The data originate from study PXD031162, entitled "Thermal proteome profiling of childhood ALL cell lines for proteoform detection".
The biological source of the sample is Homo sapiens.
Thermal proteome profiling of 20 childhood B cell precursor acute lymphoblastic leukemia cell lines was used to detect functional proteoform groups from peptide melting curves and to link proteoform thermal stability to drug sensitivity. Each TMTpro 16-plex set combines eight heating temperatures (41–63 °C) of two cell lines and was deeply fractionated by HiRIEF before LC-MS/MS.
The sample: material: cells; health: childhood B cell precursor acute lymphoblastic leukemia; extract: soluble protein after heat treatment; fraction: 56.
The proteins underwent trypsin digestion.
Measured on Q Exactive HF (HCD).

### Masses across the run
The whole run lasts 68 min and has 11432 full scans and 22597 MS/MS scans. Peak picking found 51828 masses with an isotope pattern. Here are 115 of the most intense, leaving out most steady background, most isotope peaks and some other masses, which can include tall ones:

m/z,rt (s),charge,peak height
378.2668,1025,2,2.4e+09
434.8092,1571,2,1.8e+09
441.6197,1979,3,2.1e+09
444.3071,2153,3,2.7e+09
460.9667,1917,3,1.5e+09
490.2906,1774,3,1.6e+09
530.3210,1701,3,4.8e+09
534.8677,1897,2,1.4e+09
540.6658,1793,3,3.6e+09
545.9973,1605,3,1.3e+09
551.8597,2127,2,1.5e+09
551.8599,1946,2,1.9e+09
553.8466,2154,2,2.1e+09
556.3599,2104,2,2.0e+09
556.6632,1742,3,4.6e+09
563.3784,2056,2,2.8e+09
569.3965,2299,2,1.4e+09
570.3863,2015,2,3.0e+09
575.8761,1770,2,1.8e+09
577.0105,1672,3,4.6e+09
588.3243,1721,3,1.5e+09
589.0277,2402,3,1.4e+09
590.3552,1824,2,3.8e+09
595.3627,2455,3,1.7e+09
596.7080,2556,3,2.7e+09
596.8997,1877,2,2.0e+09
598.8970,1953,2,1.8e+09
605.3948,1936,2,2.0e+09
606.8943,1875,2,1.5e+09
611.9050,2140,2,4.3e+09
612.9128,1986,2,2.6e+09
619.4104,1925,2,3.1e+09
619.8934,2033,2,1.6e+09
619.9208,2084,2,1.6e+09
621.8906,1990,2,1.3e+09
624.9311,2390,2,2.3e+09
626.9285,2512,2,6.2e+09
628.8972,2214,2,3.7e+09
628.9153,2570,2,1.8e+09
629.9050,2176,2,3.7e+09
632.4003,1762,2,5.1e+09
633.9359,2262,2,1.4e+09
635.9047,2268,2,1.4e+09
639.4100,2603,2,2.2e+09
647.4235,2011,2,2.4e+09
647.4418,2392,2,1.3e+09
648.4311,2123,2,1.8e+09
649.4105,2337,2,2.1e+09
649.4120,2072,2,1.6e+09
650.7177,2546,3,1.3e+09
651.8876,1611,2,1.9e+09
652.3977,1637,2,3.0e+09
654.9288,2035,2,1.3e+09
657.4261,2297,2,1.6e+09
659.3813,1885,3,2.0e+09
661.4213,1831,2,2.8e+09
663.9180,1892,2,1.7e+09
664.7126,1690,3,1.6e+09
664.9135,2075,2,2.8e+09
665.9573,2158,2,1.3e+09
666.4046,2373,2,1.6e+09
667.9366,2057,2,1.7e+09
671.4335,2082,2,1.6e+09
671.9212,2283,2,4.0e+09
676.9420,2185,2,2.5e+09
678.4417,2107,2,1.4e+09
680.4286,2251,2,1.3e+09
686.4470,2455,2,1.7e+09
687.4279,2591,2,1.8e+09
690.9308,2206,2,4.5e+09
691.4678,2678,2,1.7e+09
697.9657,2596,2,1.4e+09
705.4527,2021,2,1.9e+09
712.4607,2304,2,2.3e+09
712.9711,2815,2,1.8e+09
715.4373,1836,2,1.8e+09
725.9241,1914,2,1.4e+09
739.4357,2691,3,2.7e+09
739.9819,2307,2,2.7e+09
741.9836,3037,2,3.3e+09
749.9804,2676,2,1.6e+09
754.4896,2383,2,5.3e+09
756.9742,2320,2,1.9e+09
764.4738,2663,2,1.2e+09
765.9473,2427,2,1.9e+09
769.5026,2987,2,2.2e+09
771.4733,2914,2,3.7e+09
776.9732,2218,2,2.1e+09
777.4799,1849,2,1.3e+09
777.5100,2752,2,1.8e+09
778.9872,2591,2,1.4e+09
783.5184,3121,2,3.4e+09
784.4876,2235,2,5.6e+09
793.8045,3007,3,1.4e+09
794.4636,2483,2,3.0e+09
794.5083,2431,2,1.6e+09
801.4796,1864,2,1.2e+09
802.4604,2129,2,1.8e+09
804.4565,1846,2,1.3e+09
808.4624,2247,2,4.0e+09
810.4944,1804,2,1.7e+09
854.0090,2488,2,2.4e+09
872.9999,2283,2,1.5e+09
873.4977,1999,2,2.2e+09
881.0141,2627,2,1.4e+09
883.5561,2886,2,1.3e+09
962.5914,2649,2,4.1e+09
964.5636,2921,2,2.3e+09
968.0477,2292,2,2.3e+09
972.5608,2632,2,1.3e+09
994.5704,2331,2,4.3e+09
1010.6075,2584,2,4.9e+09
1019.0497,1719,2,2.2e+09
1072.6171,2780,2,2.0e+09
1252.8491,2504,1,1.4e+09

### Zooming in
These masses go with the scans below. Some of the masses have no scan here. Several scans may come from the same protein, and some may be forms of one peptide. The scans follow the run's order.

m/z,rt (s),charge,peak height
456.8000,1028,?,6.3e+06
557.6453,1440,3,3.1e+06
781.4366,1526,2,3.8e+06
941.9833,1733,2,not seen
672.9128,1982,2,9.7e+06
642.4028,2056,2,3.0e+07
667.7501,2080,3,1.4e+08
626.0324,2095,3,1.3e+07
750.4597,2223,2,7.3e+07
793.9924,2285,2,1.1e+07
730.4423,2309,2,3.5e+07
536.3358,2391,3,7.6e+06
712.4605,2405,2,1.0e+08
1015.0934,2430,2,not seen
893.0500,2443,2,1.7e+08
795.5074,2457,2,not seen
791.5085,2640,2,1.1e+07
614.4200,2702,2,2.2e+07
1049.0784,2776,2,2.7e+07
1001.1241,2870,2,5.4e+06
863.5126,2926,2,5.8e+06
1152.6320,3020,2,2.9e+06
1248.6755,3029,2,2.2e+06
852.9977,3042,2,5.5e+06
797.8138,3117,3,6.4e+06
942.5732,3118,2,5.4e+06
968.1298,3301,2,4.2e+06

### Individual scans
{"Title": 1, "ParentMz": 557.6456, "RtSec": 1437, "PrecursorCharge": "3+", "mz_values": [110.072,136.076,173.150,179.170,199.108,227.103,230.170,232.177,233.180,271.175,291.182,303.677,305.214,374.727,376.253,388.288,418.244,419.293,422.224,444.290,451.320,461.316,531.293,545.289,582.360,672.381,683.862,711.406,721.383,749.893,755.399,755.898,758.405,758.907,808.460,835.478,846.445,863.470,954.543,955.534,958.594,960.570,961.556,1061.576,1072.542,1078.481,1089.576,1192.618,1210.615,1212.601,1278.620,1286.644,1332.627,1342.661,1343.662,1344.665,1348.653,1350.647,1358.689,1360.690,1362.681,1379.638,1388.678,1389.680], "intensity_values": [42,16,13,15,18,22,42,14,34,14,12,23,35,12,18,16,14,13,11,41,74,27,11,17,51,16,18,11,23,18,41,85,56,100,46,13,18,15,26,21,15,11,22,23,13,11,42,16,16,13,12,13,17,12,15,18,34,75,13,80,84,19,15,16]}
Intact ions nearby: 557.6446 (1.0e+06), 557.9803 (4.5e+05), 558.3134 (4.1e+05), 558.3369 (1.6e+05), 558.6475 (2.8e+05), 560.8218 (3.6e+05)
Peptide matches:
- (tmtpro)-RPMSSPEMK(tmtpro) (98%)
Source protein: Host cell factor 1 (HCFC1, P51610)
Interpreted peaks:
271.175 → b2-NH3++
305.214 → intact tag
451.320 → y1
461.316 → b1
545.289 → b7++
582.360 → y2
672.381 → b3-NH3
711.406 → y3
808.460 → y4
835.478 → a5
846.445 → b5-NH3
863.470 → b5
1061.576 → a7
1072.542 → b7-NH3
1089.576 → b7
1192.618 → y8-H2O
1210.615 → y8

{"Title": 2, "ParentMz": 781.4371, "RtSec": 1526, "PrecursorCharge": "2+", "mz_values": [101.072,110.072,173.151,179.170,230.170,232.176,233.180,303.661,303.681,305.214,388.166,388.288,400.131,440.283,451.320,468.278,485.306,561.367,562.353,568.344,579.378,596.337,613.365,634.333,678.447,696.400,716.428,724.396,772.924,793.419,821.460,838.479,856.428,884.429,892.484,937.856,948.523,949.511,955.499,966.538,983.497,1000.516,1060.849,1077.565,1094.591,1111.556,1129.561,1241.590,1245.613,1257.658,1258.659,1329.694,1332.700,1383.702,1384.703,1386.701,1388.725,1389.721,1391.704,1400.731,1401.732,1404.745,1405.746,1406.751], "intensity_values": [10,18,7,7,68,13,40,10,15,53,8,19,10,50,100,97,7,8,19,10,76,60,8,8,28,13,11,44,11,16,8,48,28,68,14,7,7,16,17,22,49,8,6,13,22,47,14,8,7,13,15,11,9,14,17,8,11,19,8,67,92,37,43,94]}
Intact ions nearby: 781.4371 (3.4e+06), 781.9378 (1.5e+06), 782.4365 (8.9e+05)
Peptide matches:
- (tmtpro)-YQQC(cam)VQK(tmtpro) (99%)
Source protein: TP53-regulated inhibitor of apoptosis 1 (TRIAP1, O43715)
Interpreted peaks:
101.072 → imm Q
305.214 → intact tag
388.166 → internal-QC(cam)V
440.283 → a1
451.320 → y1
468.278 → b1
561.367 → y2-H2O
562.353 → y2-NH3
568.344 → a2
579.378 → y2
596.337 → b2
678.447 → y3
696.400 → a3
724.396 → b3
772.924 → parent-NH3++
838.479 → y4
856.428 → a4
884.429 → b4
949.511 → y5-NH3
955.499 → a5
966.538 → y5
983.497 → b5
1077.565 → y6-NH3
1094.591 → y6
1111.556 → b6

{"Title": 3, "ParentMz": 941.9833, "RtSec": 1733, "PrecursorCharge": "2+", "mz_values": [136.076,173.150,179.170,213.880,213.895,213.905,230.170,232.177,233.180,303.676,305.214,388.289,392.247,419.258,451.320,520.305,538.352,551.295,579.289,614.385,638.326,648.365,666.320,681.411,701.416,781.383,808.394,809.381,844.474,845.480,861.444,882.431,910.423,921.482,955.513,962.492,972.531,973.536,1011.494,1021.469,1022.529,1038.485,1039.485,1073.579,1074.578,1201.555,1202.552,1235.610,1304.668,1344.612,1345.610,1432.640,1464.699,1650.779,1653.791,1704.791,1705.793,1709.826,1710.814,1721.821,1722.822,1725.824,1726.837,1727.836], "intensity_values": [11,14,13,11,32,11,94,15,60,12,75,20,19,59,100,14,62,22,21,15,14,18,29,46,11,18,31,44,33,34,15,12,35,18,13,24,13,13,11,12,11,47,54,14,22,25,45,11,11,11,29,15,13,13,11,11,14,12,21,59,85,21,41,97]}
Peptide matches:
- (tmtpro)-SGAQC(cam)ITC(cam)SYK(tmtpro) (99%)
Source protein: FACT complex subunit SSRP1 (SSRP1, Q08945)
Interpreted peaks:
136.076 → imm Y
305.214 → intact tag
392.247 → b1
451.320 → y1
520.305 → b3
614.385 → y2
648.365 → b4
701.416 → y3
808.394 → b5
861.444 → y4
921.482 → b6
962.492 → y5
1022.529 → b7
1235.610 → y7

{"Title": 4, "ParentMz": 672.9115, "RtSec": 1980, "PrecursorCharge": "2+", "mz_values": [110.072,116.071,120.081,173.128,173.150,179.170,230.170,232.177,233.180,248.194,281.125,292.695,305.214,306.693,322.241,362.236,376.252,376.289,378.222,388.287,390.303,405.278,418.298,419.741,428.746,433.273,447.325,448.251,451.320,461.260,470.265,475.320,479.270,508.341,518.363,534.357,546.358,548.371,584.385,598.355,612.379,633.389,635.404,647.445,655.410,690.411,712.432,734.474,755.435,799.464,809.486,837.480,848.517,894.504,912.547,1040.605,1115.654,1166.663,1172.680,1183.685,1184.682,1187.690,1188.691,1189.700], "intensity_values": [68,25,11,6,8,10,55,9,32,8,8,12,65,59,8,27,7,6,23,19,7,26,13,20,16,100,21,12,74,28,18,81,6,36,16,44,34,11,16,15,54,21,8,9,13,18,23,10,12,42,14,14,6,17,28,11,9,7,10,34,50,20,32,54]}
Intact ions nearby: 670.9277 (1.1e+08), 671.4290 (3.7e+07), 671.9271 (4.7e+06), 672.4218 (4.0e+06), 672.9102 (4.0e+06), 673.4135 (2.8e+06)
Peptide matches:
- (tmtpro)-QISGFGK(tmtpro) (99%)
Source protein: Membrane cofactor protein (CD46, P15529)
Interpreted peaks:
120.081 → imm F
305.214 → intact tag
405.278 → a1
433.273 → b1
451.320 → y1
508.341 → y2
518.363 → a2
546.358 → b2
633.389 → b3
655.410 → y3
690.411 → b4
712.432 → y4
799.464 → y5
809.486 → a5
837.480 → b5
894.504 → b6
912.547 → y6

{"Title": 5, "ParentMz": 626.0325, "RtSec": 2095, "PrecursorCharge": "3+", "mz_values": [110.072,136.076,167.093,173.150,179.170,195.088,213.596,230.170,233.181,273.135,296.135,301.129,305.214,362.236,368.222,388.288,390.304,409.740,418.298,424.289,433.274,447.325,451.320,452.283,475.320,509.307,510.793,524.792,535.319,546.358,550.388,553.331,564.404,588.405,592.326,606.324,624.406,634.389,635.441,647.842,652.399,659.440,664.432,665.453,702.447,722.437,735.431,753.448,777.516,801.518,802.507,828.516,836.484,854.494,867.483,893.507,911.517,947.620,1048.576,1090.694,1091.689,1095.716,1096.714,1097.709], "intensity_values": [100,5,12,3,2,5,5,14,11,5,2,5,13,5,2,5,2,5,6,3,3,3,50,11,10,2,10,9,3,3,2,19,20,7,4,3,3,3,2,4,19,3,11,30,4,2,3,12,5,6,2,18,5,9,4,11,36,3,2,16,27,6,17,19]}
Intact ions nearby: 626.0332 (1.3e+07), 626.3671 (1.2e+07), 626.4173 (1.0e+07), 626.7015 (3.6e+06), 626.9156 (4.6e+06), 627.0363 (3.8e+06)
Peptide matches:
- (tmtpro)-FTVTTGHYTIK(tmtpro) (99%)
Source protein: Trafficking protein particle complex subunit 10 (TRAPPC10, P48553)
Interpreted peaks:
110.072 → imm H
136.076 → imm Y
167.093 → internal-GH-CO
195.088 → internal-GH
273.135 → internal-HY-CO
296.135 → internal-TGH
301.129 → internal-HY
305.214 → intact tag
424.289 → a1
451.320 → y1
452.283 → b1
524.792 → b7++
535.319 → b2-H2O
553.331 → b2
564.404 → y2
606.324 → b8++
624.406 → a3
634.389 → b3-H2O
647.842 → b9-H2O++
652.399 → b3
665.453 → y3
735.431 → b4-H2O
753.448 → b4
828.516 → y4
836.484 → b5-H2O
854.494 → b5
893.507 → b6-H2O
911.517 → b6
1048.576 → b7

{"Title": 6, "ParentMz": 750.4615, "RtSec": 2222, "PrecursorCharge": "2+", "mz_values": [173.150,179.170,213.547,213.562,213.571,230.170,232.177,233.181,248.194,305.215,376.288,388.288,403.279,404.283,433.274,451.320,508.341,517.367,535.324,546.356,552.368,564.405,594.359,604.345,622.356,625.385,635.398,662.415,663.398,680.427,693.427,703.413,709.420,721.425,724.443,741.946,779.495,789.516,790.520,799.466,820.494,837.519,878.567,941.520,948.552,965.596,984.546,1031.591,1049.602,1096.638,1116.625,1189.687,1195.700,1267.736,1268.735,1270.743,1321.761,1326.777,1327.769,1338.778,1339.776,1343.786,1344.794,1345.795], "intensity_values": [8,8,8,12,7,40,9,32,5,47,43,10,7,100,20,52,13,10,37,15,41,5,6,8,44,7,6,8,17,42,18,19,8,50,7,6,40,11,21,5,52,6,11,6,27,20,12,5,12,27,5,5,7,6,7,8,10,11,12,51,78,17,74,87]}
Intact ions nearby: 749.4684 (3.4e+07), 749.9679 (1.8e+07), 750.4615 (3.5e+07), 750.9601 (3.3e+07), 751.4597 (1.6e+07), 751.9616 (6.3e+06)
Peptide matches:
- (tmtpro)-VMSVVQTK(tmtpro) (99%)
Source protein: Host cell factor 1 (HCFC1, P51610)
Interpreted peaks:
305.215 → intact tag
376.288 → a1
404.283 → b1
451.320 → y1
535.324 → b2
552.368 → y2
594.359 → a3
604.345 → b3-H2O
622.356 → b3
662.415 → y3-H2O
663.398 → y3-NH3
680.427 → y3
693.427 → a4
703.413 → b4-H2O
721.425 → b4
741.946 → parent-NH3++
779.495 → y4
820.494 → b5
878.567 → y5
948.552 → b6
965.596 → y6
1031.591 → b7-H2O
1049.602 → b7
1096.638 → y7

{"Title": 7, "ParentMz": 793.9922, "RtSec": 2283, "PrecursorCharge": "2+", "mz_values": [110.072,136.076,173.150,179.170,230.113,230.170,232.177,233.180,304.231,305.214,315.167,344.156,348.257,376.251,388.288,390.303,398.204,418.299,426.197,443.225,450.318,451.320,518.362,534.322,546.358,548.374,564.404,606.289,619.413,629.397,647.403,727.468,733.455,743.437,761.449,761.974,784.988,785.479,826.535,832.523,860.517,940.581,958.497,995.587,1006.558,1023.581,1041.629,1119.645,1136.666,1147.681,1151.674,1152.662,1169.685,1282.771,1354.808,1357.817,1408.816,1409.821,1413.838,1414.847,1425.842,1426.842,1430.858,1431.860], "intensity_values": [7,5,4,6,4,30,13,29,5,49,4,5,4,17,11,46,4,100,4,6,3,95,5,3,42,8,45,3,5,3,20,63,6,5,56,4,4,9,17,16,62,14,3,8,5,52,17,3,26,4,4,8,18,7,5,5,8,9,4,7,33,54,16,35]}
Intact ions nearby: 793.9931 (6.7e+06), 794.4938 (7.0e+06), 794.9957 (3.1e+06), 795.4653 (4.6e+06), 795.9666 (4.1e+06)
Peptide matches:
- (tmtpro)-IQTNVYIK(tmtpro) (99%)
Source protein: 26S proteasome non-ATPase regulatory subunit 8 (PSMD8, P48556)
Interpreted peaks:
136.076 → imm Y
230.113 → internal-QT
305.214 → intact tag
315.167 → internal-TNV
344.156 → internal-QTN
390.303 → a1
418.299 → b1
443.225 → internal-QTNV
451.320 → y1
518.362 → a2
546.358 → b2
564.404 → y2
619.413 → a3
629.397 → b3-H2O
647.403 → b3
727.468 → y3
733.455 → a4
743.437 → b4-H2O
761.449 → b4
784.988 → parent-H2O++
785.479 → parent-NH3++
826.535 → y4
832.523 → a5
860.517 → b5
940.581 → y5
995.587 → a6
1006.558 → b6-NH3
1023.581 → b6
1041.629 → y6
1119.645 → b7-NH3
1136.666 → b7
1151.674 → y7-H2O
1152.662 → y7-NH3
1169.685 → y7

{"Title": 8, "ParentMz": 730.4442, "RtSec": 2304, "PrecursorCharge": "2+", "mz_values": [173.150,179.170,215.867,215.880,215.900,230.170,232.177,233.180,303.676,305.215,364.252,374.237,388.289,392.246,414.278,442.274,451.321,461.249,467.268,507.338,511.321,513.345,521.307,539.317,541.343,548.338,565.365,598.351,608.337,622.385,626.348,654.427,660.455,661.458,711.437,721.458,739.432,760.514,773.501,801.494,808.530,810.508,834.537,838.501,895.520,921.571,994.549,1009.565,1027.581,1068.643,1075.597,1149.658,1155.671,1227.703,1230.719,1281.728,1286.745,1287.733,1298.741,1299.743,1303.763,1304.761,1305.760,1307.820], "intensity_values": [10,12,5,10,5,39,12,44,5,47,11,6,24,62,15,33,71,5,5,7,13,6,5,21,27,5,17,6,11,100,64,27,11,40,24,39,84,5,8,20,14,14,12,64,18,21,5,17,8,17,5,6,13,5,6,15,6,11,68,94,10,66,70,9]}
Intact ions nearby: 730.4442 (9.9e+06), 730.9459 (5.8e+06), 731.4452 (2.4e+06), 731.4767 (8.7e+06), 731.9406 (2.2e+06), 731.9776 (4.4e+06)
Peptide matches:
- (tmtpro)-SFSLVGNK(tmtpro) (99%)
Source protein: Host cell factor 1 (HCFC1, P51610)
Interpreted peaks:
305.215 → intact tag
364.252 → a1
392.246 → b1
451.321 → y1
511.321 → a2
521.307 → b2-H2O
539.317 → b2
548.338 → y2-NH3
565.365 → y2
598.351 → a3
608.337 → b3-H2O
622.385 → y3
626.348 → b3
711.437 → a4
721.458 → y4
739.432 → b4
810.508 → a5
834.537 → y5
838.501 → b5
895.520 → b6
921.571 → y6
1009.565 → b7
1068.643 → y7

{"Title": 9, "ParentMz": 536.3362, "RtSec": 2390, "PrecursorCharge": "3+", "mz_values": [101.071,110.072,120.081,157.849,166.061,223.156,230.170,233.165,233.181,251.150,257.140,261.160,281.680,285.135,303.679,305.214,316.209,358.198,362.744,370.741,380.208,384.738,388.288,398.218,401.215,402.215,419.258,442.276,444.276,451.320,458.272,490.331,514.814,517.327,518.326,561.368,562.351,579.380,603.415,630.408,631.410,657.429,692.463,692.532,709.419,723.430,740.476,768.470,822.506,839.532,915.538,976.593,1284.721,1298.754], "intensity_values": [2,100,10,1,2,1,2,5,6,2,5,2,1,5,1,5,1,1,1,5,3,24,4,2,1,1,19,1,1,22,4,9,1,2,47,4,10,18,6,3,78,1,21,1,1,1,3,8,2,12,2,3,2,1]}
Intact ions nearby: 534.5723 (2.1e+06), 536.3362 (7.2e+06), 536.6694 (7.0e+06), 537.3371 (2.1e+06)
Peptide matches:
- (tmtpro)-NVLHFLQK(tmtpro) (99%)
Source protein: tRNA (32-2'-O)-methyltransferase regulator THADA (THADA, Q6YHU6)
Interpreted peaks:
101.071 → imm Q
110.072 → imm H
120.081 → imm F
223.156 → internal-LH-CO
233.165 → internal-FL-CO
251.150 → internal-LH
257.140 → internal-HF-CO
261.160 → internal-FL
281.680 → y2-NH3++
285.135 → internal-HF
305.214 → intact tag
384.738 → b4++
398.218 → internal-LHF
419.258 → b1
451.320 → y1
458.272 → b5++
490.331 → a2
514.814 → b6++
518.326 → b2
561.368 → y2-H2O
562.351 → y2-NH3
579.380 → y2
603.415 → a3
631.410 → b3
692.463 → y3
740.476 → a4
768.470 → b4
822.506 → y4-NH3
839.532 → y4
915.538 → b5
976.593 → y5

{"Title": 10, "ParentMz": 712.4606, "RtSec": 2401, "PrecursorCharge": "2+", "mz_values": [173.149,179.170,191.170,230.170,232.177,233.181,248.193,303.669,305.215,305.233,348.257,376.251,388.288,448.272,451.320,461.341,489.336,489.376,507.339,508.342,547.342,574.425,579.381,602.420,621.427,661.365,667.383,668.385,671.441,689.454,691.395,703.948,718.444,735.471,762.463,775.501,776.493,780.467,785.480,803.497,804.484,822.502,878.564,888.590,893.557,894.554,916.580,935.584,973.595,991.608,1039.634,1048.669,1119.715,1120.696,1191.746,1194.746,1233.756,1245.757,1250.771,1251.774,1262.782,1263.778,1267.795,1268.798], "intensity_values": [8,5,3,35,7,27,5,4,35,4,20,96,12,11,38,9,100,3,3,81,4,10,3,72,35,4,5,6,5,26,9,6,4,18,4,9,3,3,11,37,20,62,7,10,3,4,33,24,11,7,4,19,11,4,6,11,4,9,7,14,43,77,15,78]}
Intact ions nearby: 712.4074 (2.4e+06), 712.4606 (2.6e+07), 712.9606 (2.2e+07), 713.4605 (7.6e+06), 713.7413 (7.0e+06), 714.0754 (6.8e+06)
Peptide matches:
- (tmtpro)-ALISNLGK(tmtpro) (99%)
Source protein: Host cell factor 1 (HCFC1, P51610)
Interpreted peaks:
305.215 → intact tag
348.257 → a1
376.251 → b1
451.320 → y1
461.341 → a2
489.336 → b2
508.342 → y2
574.425 → a3
602.420 → b3
621.427 → y3
671.441 → b4-H2O
689.454 → b4
703.948 → parent-NH3++
718.444 → y4-NH3
735.471 → y4
775.501 → a5
785.480 → b5-H2O
803.497 → b5
804.484 → y5-H2O
822.502 → y5
888.590 → a6
916.580 → b6
935.584 → y6
973.595 → b7
1048.669 → y7

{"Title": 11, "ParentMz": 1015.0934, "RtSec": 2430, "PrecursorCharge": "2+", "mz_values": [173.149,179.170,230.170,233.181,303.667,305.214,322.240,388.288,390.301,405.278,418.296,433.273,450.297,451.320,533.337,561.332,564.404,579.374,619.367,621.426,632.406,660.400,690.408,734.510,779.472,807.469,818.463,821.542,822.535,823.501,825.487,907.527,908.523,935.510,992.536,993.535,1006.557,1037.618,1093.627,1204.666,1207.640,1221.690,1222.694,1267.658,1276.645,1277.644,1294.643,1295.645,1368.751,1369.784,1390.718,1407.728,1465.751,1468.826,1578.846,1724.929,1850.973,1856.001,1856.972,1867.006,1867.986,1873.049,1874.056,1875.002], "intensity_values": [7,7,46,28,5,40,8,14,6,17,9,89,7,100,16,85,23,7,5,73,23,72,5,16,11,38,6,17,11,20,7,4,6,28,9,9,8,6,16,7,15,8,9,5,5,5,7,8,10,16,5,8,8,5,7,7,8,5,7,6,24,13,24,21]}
Peptide matches:
- (tmtpro)-QQVFQGTN(deam)SLGLK(tmtpro) (65%)
- (tmtpro)-QQVFQGTNSLGLK(tmtpro) at M+1 (15%)
- (tmtpro)-QQVFQ(deam)GTNSLGLK(tmtpro) (10%)
Deamidation and a 13C precursor both add about 1 Da.
Source protein: Nuclear receptor coactivator 3 (NCOA3, Q9Y6Q9)
Interpreted peaks under the best match:
305.214 → intact tag
405.278 → a1
433.273 → b1
451.320 → y1
533.337 → a2
561.332 → b2
564.404 → y2
621.426 → y3
632.406 → a3
660.400 → b3
734.510 → y4
779.472 → a4
807.469 → b4
821.542 → y5
1037.618 → y7
1222.694 → y9
1267.658 → a9
1277.644 → b9-H2O
1295.645 → b9
1390.718 → b10-H2O
1465.751 → b11
1468.826 → y11
1578.846 → b12

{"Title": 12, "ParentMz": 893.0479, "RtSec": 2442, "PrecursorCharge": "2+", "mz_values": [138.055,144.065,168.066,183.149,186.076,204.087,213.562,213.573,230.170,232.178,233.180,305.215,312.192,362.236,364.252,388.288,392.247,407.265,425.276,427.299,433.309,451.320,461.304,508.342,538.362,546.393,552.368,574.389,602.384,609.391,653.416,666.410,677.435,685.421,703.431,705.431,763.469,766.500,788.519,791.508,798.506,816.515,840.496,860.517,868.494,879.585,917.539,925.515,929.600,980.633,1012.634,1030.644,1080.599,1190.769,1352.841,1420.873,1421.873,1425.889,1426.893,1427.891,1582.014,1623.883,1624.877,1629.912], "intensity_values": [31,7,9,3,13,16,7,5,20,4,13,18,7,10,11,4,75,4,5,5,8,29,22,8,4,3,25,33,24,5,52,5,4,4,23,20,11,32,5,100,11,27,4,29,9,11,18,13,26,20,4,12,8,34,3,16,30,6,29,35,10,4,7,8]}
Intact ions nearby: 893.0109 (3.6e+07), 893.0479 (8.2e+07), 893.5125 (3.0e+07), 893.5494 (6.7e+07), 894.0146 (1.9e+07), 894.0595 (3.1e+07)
Peptide matches:
- (tmtpro)-SPITIITTK(tmtpro), carrying O-linked sugar of composition HexNAc1 (+203.079 Da) at an undetermined site (90%)
Source protein: Host cell factor 1 (HCFC1, P51610)
Interpreted peaks:
138.055 → ox HexNAc fragment
144.065 → ox HexNAc fragment
168.066 → ox HexNAc-2H2O
186.076 → ox HexNAc-H2O
204.087 → ox HexNAc
305.215 → intact tag
312.192 → internal-PIT
364.252 → a1
392.247 → b1
425.276 → internal-PITI
433.309 → y1-H2O
451.320 → y1
461.304 → a2
538.362 → y7-H2O++
552.368 → y2
574.389 → a3
602.384 → b3
653.416 → y3
685.421 → b4-H2O
703.431 → b4
766.500 → y4
788.519 → a5
791.508 → Y0++
798.506 → b5-H2O
816.515 → b5
879.585 → y5
929.600 → b6
980.633 → y6
1012.634 → b7-H2O
1030.644 → b7
1190.769 → y8
1582.014 → Y0

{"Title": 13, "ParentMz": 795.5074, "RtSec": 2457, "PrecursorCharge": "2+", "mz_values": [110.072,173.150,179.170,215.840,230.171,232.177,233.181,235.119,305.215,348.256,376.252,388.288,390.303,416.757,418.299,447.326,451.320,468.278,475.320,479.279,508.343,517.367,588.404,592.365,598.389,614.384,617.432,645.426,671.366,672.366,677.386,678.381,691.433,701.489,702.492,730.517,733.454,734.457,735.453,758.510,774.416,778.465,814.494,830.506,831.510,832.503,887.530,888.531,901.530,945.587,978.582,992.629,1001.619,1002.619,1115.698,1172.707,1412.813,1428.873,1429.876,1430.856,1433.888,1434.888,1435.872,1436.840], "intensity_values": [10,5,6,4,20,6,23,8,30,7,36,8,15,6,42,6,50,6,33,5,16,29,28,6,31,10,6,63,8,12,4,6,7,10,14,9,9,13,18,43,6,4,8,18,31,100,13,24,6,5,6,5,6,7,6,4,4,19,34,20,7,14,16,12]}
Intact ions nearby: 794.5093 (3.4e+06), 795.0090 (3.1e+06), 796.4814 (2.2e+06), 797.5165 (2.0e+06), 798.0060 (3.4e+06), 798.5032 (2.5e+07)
Peptide matches:
- (tmtpro)-LVQIPHFK(tmtpro) (99%)
Source protein: Zinc finger protein ZPR1 (ZPR1, O75312)
Interpreted peaks:
110.072 → imm H
235.119 → internal-PH
305.215 → intact tag
390.303 → a1
416.757 → y4++
418.299 → b1
451.320 → y1
517.367 → b2
598.389 → y2
617.432 → a3
645.426 → b3
730.517 → a4
735.453 → y3
758.510 → b4
814.494 → y4-H2O
832.503 → y4
945.587 → y5
992.629 → b6
1172.707 → y7
Looks chimeric with: (tmtpro)-AVLLGPPGAGK(tmtpro)/2 at m/z 794.50, with b2 475.320, y2 508.343, b3 588.404, b4 701.489, y5 733.454, y6 830.506, y7 887.530

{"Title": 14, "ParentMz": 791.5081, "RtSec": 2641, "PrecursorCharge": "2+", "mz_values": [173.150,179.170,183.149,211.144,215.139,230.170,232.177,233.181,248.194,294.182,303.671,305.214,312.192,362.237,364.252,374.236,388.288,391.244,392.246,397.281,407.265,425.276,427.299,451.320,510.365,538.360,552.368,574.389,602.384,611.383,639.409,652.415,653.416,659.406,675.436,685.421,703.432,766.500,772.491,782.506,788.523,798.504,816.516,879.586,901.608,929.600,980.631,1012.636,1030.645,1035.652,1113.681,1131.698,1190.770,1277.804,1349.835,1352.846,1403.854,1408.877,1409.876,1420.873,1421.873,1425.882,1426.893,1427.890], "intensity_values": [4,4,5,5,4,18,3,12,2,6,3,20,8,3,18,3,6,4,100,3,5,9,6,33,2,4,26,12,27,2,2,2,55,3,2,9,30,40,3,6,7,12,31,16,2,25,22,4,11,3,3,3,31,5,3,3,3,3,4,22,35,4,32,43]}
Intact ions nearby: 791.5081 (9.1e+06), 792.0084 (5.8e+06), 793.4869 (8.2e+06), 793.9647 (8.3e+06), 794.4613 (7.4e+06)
Peptide matches:
- (tmtpro)-SPITIITTK(tmtpro) (99%)
Source protein: Host cell factor 1 (HCFC1, P51610)
Interpreted peaks:
183.149 → internal-PI-CO
211.144 → internal-PI
215.139 → internal-IT
294.182 → internal-PIT-H2O
305.214 → intact tag
312.192 → internal-PIT
364.252 → a1
392.246 → b1
425.276 → internal-PITI
451.320 → y1
538.360 → y7-H2O++
552.368 → y2
574.389 → a3
602.384 → b3
639.409 → internal-PITIIT
653.416 → y3
675.436 → a4
685.421 → b4-H2O
703.432 → b4
766.500 → y4
782.506 → parent-H2O++
788.523 → a5
798.504 → b5-H2O
816.516 → b5
879.586 → y5
901.608 → a6
929.600 → b6
980.631 → y6
1012.636 → b7-H2O
1030.645 → b7
1113.681 → b8-H2O
1131.698 → b8
1190.770 → y8

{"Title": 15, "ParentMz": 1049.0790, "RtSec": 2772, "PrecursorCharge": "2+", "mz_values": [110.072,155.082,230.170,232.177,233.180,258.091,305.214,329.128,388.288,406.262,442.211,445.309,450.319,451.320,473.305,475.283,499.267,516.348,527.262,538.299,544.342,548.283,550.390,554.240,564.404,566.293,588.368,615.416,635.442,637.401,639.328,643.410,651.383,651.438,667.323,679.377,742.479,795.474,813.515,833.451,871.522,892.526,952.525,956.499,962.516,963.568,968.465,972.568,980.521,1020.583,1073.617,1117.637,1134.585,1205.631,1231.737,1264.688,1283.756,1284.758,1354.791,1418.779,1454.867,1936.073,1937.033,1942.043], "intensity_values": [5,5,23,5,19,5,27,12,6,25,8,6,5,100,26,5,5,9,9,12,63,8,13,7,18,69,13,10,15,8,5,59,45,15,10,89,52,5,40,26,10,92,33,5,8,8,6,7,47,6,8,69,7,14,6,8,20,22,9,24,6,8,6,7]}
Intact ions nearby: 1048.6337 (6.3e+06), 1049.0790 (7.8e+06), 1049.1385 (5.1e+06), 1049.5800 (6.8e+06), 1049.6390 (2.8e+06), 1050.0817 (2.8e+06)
Peptide matches:
- (tmtpro)-TC(cam)LPGFPGAPC(cam)AIK(tmtpro) (99%)
Source protein: Host cell factor 1 (HCFC1, P51610)
Interpreted peaks:
155.082 → internal-PG
258.091 → internal-PC(cam)
305.214 → intact tag
329.128 → internal-APC(cam)
406.262 → b1
442.211 → internal-PC(cam)AI
451.320 → y1
527.262 → internal-PGFPGA
538.299 → a2
548.283 → b2-H2O
554.240 → internal-PGAPC(cam)A
564.404 → y2
566.293 → b2
635.442 → y3
651.383 → a3
679.377 → b3
795.474 → y4
833.451 → b5
892.526 → y5
952.525 → a6
962.516 → b6-H2O
963.568 → y6
980.521 → b6
1020.583 → y7
1117.637 → y8
1134.585 → b8
1205.631 → b9
1418.779 → y11

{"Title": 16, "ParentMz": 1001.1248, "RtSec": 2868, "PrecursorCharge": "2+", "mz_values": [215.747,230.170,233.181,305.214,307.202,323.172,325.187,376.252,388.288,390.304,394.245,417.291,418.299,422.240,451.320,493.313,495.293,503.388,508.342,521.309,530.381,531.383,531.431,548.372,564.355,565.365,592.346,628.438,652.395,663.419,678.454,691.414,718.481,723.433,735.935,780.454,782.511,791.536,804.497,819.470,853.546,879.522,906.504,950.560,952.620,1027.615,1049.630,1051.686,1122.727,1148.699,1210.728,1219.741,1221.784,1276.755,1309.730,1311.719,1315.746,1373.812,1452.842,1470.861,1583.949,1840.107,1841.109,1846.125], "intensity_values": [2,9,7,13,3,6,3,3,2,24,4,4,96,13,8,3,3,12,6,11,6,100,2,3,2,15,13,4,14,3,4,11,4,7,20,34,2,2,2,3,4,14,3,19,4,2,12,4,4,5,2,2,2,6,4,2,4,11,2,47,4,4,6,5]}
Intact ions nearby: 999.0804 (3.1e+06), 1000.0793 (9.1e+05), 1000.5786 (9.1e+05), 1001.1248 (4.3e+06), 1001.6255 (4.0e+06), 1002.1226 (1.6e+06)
Peptide matches:
- (tmtpro)-LLPPGAVVAVGASGGK(tmtpro) (99%)
Source protein: Cytoplasmic tRNA 2-thiolation protein 1 (CTU1, Q7Z7A3)
Interpreted peaks:
305.214 → intact tag
323.172 → internal-PPGA
325.187 → internal-PGAV
390.304 → a1
418.299 → b1
422.240 → internal-PPGAV
451.320 → y1
495.293 → internal-PGAVVA
503.388 → a2
508.342 → y2
521.309 → internal-PPGAVV
531.383 → b2
565.365 → y3
628.438 → b3
652.395 → y4
723.433 → y5
735.935 → y14++
780.454 → y6
782.511 → b5
853.546 → b6
879.522 → y7
950.560 → y8
952.620 → b7
1049.630 → y9
1051.686 → b8
1122.727 → b9
1148.699 → y10
1219.741 → y11
1221.784 → b10
1276.755 → y12
1373.812 → y13
1452.842 → y14-H2O
1470.861 → y14
1583.949 → y15

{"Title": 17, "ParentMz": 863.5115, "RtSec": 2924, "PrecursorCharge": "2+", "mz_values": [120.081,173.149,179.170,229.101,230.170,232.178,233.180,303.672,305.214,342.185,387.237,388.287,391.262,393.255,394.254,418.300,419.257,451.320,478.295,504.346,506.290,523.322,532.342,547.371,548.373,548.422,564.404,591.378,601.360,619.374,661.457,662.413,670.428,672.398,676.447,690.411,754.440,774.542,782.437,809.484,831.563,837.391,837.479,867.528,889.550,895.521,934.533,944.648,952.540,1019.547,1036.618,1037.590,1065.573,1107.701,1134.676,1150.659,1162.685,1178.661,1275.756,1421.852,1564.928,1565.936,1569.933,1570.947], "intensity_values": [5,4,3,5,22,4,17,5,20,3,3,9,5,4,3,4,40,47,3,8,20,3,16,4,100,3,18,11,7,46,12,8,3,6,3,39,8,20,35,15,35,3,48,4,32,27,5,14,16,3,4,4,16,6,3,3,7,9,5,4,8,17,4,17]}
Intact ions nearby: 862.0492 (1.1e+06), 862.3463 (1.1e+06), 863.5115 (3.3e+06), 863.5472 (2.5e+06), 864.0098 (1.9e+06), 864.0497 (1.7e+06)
Peptide matches:
- (tmtpro)-NISAFPMLPK(tmtpro) (99%)
Source protein: Nuclear receptor coactivator 3 (NCOA3, Q9Y6Q9)
Interpreted peaks:
120.081 → imm F
229.101 → internal-PM
305.214 → intact tag
342.185 → internal-PML
391.262 → a1
419.257 → b1
451.320 → y1
504.346 → a2
532.342 → b2
548.373 → y2
591.378 → a3
601.360 → b3-H2O
619.374 → b3
661.457 → y3
662.413 → a4
672.398 → b4-H2O
690.411 → b4
809.484 → a5
837.479 → b5
889.550 → y5
934.533 → b6
1036.618 → y6
1065.573 → b7
1150.659 → a8
1178.661 → b8

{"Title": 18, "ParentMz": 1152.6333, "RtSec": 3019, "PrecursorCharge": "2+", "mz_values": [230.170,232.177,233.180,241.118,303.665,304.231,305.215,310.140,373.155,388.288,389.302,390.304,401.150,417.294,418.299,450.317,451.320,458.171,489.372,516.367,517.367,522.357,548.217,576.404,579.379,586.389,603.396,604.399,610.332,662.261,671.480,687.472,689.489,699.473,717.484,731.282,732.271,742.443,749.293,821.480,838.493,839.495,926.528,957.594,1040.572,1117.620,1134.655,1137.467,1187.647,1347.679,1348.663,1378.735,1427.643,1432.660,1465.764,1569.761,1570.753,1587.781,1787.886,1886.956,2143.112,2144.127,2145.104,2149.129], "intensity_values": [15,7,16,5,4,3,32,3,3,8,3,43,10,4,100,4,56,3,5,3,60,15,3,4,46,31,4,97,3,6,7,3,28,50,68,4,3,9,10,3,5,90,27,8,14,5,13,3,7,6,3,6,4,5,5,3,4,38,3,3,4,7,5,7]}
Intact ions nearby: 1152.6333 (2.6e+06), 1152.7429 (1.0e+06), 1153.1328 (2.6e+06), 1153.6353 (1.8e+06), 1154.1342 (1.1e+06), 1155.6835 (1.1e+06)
Peptide matches:
- (tmtpro)-IVSLPE(me)C(cam)FNSPYGAK(tmtpro) (90%)
Source protein: Omega-amidase NIT2 (NIT2, Q9NQR4)
Interpreted peaks:
241.118 → internal-PE(me)
305.215 → intact tag
390.304 → a1
401.150 → internal-PE(me)C(cam)
418.299 → b1
451.320 → y1
489.372 → a2
517.367 → b2
522.357 → y2
548.217 → internal-PE(me)C(cam)F
576.404 → a3
579.379 → y3
586.389 → b3-H2O
604.399 → b3
662.261 → internal-PE(me)C(cam)FN
689.489 → a4
699.473 → b4-H2O
717.484 → b4
742.443 → y4
749.293 → internal-PE(me)C(cam)FNS
839.495 → y5
926.528 → y6
957.594 → b6
1040.572 → y7
1117.620 → b7
1187.647 → y8
1347.679 → y9
1378.735 → b9
1465.764 → b10
1569.761 → y11-H2O
1570.753 → y11-NH3
1587.781 → y11
1787.886 → y13
1886.956 → y14

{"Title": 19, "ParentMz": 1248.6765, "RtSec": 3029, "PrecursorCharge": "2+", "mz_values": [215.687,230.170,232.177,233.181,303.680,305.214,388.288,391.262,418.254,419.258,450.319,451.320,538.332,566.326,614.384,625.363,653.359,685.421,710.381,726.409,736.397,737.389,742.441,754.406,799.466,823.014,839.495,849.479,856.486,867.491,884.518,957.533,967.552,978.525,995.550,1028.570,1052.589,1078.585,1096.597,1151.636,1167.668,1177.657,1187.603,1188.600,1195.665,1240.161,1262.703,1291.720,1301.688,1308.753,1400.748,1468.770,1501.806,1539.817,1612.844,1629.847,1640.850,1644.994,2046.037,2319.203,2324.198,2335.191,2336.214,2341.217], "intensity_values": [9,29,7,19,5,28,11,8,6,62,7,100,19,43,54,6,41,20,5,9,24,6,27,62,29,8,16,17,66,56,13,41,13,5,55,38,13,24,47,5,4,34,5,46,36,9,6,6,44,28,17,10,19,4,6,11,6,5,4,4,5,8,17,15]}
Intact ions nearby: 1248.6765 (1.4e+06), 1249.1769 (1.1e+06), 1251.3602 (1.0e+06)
Peptide matches:
- (tmtpro)-NFSTLQTVLC(cam)ATGGGAYK(tmtpro) (99%)
Source protein: Pantothenate kinase 3 (PANK3, Q9H999)
Interpreted peaks:
305.214 → intact tag
391.262 → a1
419.258 → b1
451.320 → y1
538.332 → a2
566.326 → b2
614.384 → y2
625.363 → a3
653.359 → b3
685.421 → y3
726.409 → a4
736.397 → b4-H2O
742.441 → y4
754.406 → b4
799.466 → y5
839.495 → a5
849.479 → b5-H2O
856.486 → y6
867.491 → b5
957.533 → y7
967.552 → a6
978.525 → b6-NH3
995.550 → b6
1028.570 → y8
1078.585 → b7-H2O
1096.597 → b7
1167.668 → a8
1177.657 → b8-H2O
1188.600 → y9
1195.665 → b8
1240.161 → parent-NH3++
1291.720 → b9-NH3
1301.688 → y10
1308.753 → b9
1400.748 → y11
1468.770 → b10
1501.806 → y12
1539.817 → b11
1612.844 → y13-NH3
1629.847 → y13
1640.850 → b12
2046.037 → b17

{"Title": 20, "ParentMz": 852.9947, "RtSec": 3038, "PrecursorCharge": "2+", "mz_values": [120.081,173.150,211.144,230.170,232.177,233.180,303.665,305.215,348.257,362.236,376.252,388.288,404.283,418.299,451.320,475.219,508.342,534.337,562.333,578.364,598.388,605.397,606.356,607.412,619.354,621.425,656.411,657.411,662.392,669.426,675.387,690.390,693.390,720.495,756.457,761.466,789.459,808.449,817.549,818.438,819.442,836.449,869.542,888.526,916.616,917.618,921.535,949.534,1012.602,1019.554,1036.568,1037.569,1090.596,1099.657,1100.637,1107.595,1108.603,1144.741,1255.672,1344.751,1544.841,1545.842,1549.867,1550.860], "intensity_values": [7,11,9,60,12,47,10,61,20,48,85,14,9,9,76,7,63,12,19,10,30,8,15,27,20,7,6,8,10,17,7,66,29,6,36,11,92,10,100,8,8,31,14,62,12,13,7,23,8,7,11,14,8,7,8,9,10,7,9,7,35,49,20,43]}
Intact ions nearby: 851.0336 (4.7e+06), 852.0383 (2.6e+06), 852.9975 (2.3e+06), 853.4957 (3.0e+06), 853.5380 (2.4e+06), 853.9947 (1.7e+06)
Peptide matches:
- (tmtpro)-GPFSE(me)ISAFK(tmtpro) (90%)
Source protein: Host cell factor 1 (HCFC1, P51610)
Interpreted peaks:
120.081 → imm F
305.215 → intact tag
362.236 → b1
451.320 → y1
475.219 → internal-PFSE(me)
578.364 → a3
598.388 → y2
606.356 → b3
669.426 → y3
693.390 → b4
756.457 → y4
808.449 → a5
818.438 → b5-H2O
819.442 → b5-H2O isotope
836.449 → b5
869.542 → y5
921.535 → a6
949.534 → b6
1012.602 → y6
1036.568 → b7
1107.595 → b8
1108.603 → b8 isotope

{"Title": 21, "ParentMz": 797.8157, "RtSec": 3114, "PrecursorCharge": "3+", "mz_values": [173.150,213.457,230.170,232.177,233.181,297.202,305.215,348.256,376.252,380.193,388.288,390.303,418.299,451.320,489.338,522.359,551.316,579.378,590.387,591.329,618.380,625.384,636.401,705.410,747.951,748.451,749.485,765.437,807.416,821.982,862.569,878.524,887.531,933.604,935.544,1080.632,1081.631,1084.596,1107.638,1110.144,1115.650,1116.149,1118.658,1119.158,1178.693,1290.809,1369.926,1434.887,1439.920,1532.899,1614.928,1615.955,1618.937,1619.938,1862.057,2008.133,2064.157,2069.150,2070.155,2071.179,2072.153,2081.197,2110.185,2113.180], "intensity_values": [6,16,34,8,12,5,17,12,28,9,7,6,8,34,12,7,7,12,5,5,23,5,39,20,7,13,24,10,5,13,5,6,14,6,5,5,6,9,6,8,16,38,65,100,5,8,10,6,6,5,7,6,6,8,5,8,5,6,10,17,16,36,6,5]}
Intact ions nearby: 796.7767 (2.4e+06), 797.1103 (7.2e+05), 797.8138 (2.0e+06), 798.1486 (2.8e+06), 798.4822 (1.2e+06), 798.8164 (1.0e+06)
Peptide matches:
- (tmtpro)-ALESPE(me)RPFLAILGGAK(tmtpro) (85%)
Source protein: Phosphoglycerate kinase 1 (PGK1, P00558)
Interpreted peaks:
305.215 → intact tag
348.256 → a1
376.252 → b1
451.320 → y1
489.338 → b2
522.359 → y2
551.316 → b7++
579.378 → y3
590.387 → a3
591.329 → b8-NH3++
618.380 → b3
636.401 → y4
705.410 → b4
749.485 → y5
765.437 → b11++
821.982 → b12++
862.569 → y6
878.524 → b13++
887.531 → y14++
933.604 → y7
935.544 → b15++
1084.596 → b7-NH3
1290.809 → y10

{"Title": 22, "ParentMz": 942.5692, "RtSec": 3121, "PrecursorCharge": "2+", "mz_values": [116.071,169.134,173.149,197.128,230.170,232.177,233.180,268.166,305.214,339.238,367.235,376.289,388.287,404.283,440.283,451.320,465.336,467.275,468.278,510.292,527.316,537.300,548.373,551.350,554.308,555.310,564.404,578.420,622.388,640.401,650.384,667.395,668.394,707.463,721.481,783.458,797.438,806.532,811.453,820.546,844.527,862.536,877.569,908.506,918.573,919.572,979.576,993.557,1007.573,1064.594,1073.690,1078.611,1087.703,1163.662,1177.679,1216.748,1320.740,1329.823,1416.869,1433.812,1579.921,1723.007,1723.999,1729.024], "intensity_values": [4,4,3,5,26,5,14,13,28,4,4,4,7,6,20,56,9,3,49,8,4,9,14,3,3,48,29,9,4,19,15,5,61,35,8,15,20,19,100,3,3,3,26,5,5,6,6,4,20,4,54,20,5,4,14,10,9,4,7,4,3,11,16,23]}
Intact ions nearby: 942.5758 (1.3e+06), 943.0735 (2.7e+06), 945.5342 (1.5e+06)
Peptide matches:
- (tmtpro)-YSLE(me)PVAVE(me)LK(tmtpro) (90%)
Source protein: Phosphoglycerate kinase 1 (PGK1, P00558)
Interpreted peaks:
169.134 → internal-PV-CO
197.128 → internal-PV
268.166 → internal-PVA
305.214 → intact tag
367.235 → internal-PVAV
440.283 → a1
451.320 → y1
468.278 → b1
510.292 → internal-PVAVE(me)
527.316 → a2
537.300 → b2-H2O
555.310 → b2
564.404 → y2
640.401 → a3
650.384 → b3-H2O
668.394 → b3
707.463 → y3
783.458 → a4
806.532 → y4
811.453 → b4
877.569 → y5
908.506 → b5
979.576 → a6
1007.573 → b6
1073.690 → y7
1078.611 → b7
1177.679 → b8
1216.748 → y8
1320.740 → b9
1329.823 → y9
1416.869 → y10
1433.812 → b10

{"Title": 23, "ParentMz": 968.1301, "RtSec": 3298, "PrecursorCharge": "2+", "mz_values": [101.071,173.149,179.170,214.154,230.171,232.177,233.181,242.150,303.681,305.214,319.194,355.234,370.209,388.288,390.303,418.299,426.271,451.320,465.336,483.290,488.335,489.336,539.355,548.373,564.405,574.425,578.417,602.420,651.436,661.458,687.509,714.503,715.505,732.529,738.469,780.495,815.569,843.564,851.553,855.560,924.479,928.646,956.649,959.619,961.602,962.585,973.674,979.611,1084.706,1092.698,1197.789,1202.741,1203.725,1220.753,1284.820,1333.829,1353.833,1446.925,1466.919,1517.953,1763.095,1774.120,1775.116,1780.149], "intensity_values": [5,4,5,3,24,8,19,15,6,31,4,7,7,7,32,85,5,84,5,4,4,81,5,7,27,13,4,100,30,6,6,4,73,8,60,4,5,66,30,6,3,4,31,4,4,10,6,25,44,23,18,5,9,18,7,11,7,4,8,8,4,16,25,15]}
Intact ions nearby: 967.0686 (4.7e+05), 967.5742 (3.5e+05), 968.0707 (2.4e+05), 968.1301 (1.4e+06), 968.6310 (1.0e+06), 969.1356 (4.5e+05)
Peptide matches:
- (tmtpro)-LALIQLQISSIK(tmtpro) (99%)
Source protein: Omega-amidase NIT2 (NIT2, Q9NQR4)
Interpreted peaks:
101.071 → imm Q
214.154 → internal-IQ-CO
242.150 → internal-IQ
305.214 → intact tag
355.234 → internal-LIQ
370.209 → internal-QLQ
390.303 → a1
418.299 → b1
426.271 → internal-ALIQ
451.320 → y1
483.290 → internal-IQLQ
489.336 → b2
564.405 → y2
574.425 → a3
602.420 → b3
651.436 → y3
687.509 → a4
715.505 → b4
738.469 → y4
815.569 → a5
843.564 → b5
851.553 → y5
928.646 → a6
956.649 → b6
959.619 → parent-NH3++
961.602 → y6-H2O
962.585 → y6-NH3
979.611 → y6
1084.706 → b7
1092.698 → y7
1197.789 → b8
1202.741 → y8-H2O
1203.725 → y8-NH3
1220.753 → y8
1284.820 → b9
1333.829 → y9
1353.833 → b10-H2O
1446.925 → y10
1466.919 → b11-H2O
1517.953 → y11

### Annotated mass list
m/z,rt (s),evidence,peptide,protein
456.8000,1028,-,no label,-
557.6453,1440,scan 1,(tmtpro)-RPMSSPEMK(tmtpro),HCFC1
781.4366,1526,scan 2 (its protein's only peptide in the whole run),(tmtpro)-YQQC(cam)VQK(tmtpro),TRIAP1 (rests on one peptide)
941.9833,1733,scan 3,(tmtpro)-SGAQC(cam)ITC(cam)SYK(tmtpro),SSRP1
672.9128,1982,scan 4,(tmtpro)-QISGFGK(tmtpro),CD46
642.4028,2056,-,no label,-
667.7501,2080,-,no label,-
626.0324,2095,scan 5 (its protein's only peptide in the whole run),(tmtpro)-FTVTTGHYTIK(tmtpro),TRAPPC10 (rests on one peptide)
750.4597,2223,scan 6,(tmtpro)-VMSVVQTK(tmtpro),HCFC1
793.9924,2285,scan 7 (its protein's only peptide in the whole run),(tmtpro)-IQTNVYIK(tmtpro),PSMD8 (rests on one peptide)
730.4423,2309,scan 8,(tmtpro)-SFSLVGNK(tmtpro),HCFC1
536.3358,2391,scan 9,(tmtpro)-NVLHFLQK(tmtpro),THADA
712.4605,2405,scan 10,(tmtpro)-ALISNLGK(tmtpro),HCFC1
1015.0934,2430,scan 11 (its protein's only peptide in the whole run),(tmtpro)-QQVFQGTN(deam)SLGLK(tmtpro) (uncertain),NCOA3 (rests on one peptide)
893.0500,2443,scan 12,(tmtpro)-SPITIITTK(tmtpro) with O-linked sugar of composition HexNAc1 (+203.079 Da) (unlocalised),HCFC1
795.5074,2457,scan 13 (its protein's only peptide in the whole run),(tmtpro)-LVQIPHFK(tmtpro),ZPR1 (rests on one peptide)
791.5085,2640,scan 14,(tmtpro)-SPITIITTK(tmtpro),HCFC1
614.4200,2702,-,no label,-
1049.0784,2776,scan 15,(tmtpro)-TC(cam)LPGFPGAPC(cam)AIK(tmtpro),HCFC1
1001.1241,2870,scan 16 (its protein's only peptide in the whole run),(tmtpro)-LLPPGAVVAVGASGGK(tmtpro),CTU1 (rests on one peptide)
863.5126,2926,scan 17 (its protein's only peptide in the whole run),(tmtpro)-NISAFPMLPK(tmtpro),NCOA3 (rests on one peptide)
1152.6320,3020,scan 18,(tmtpro)-IVSLPE(me)C(cam)FNSPYGAK(tmtpro),NIT2
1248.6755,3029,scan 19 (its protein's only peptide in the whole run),(tmtpro)-NFSTLQTVLC(cam)ATGGGAYK(tmtpro),PANK3 (rests on one peptide)
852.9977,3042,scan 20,(tmtpro)-GPFSE(me)ISAFK(tmtpro),HCFC1
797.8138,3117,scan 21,(tmtpro)-ALESPE(me)RPFLAILGGAK(tmtpro),PGK1
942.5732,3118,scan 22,(tmtpro)-YSLE(me)PVAVE(me)LK(tmtpro),PGK1
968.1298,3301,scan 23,(tmtpro)-LALIQLQISSIK(tmtpro),NIT2

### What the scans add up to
- Scans 1, 6, 8, 10, 12, 14, 15 and 20: 7 peptides of Host cell factor 1 (HCFC1, P51610). These scans cover residues 141-148, 675-690, 794-802, 1875-1898 and 2016-2024 of its 2035 residues.
- Scans 11 and 17: 2 peptides of Nuclear receptor coactivator 3 (NCOA3, Q9Y6Q9). These scans cover residues 828-840 and 872-881 of its 1424 residues.
- Scans 18 and 23: 2 peptides of Omega-amidase NIT2 (NIT2, Q9NQR4). These scans cover residues 6-17 and 38-52 of its 276 residues.
- Scans 21 and 22: 2 peptides of Phosphoglycerate kinase 1 (PGK1, P00558). These scans cover residues 76-86 and 200-216 of its 417 residues.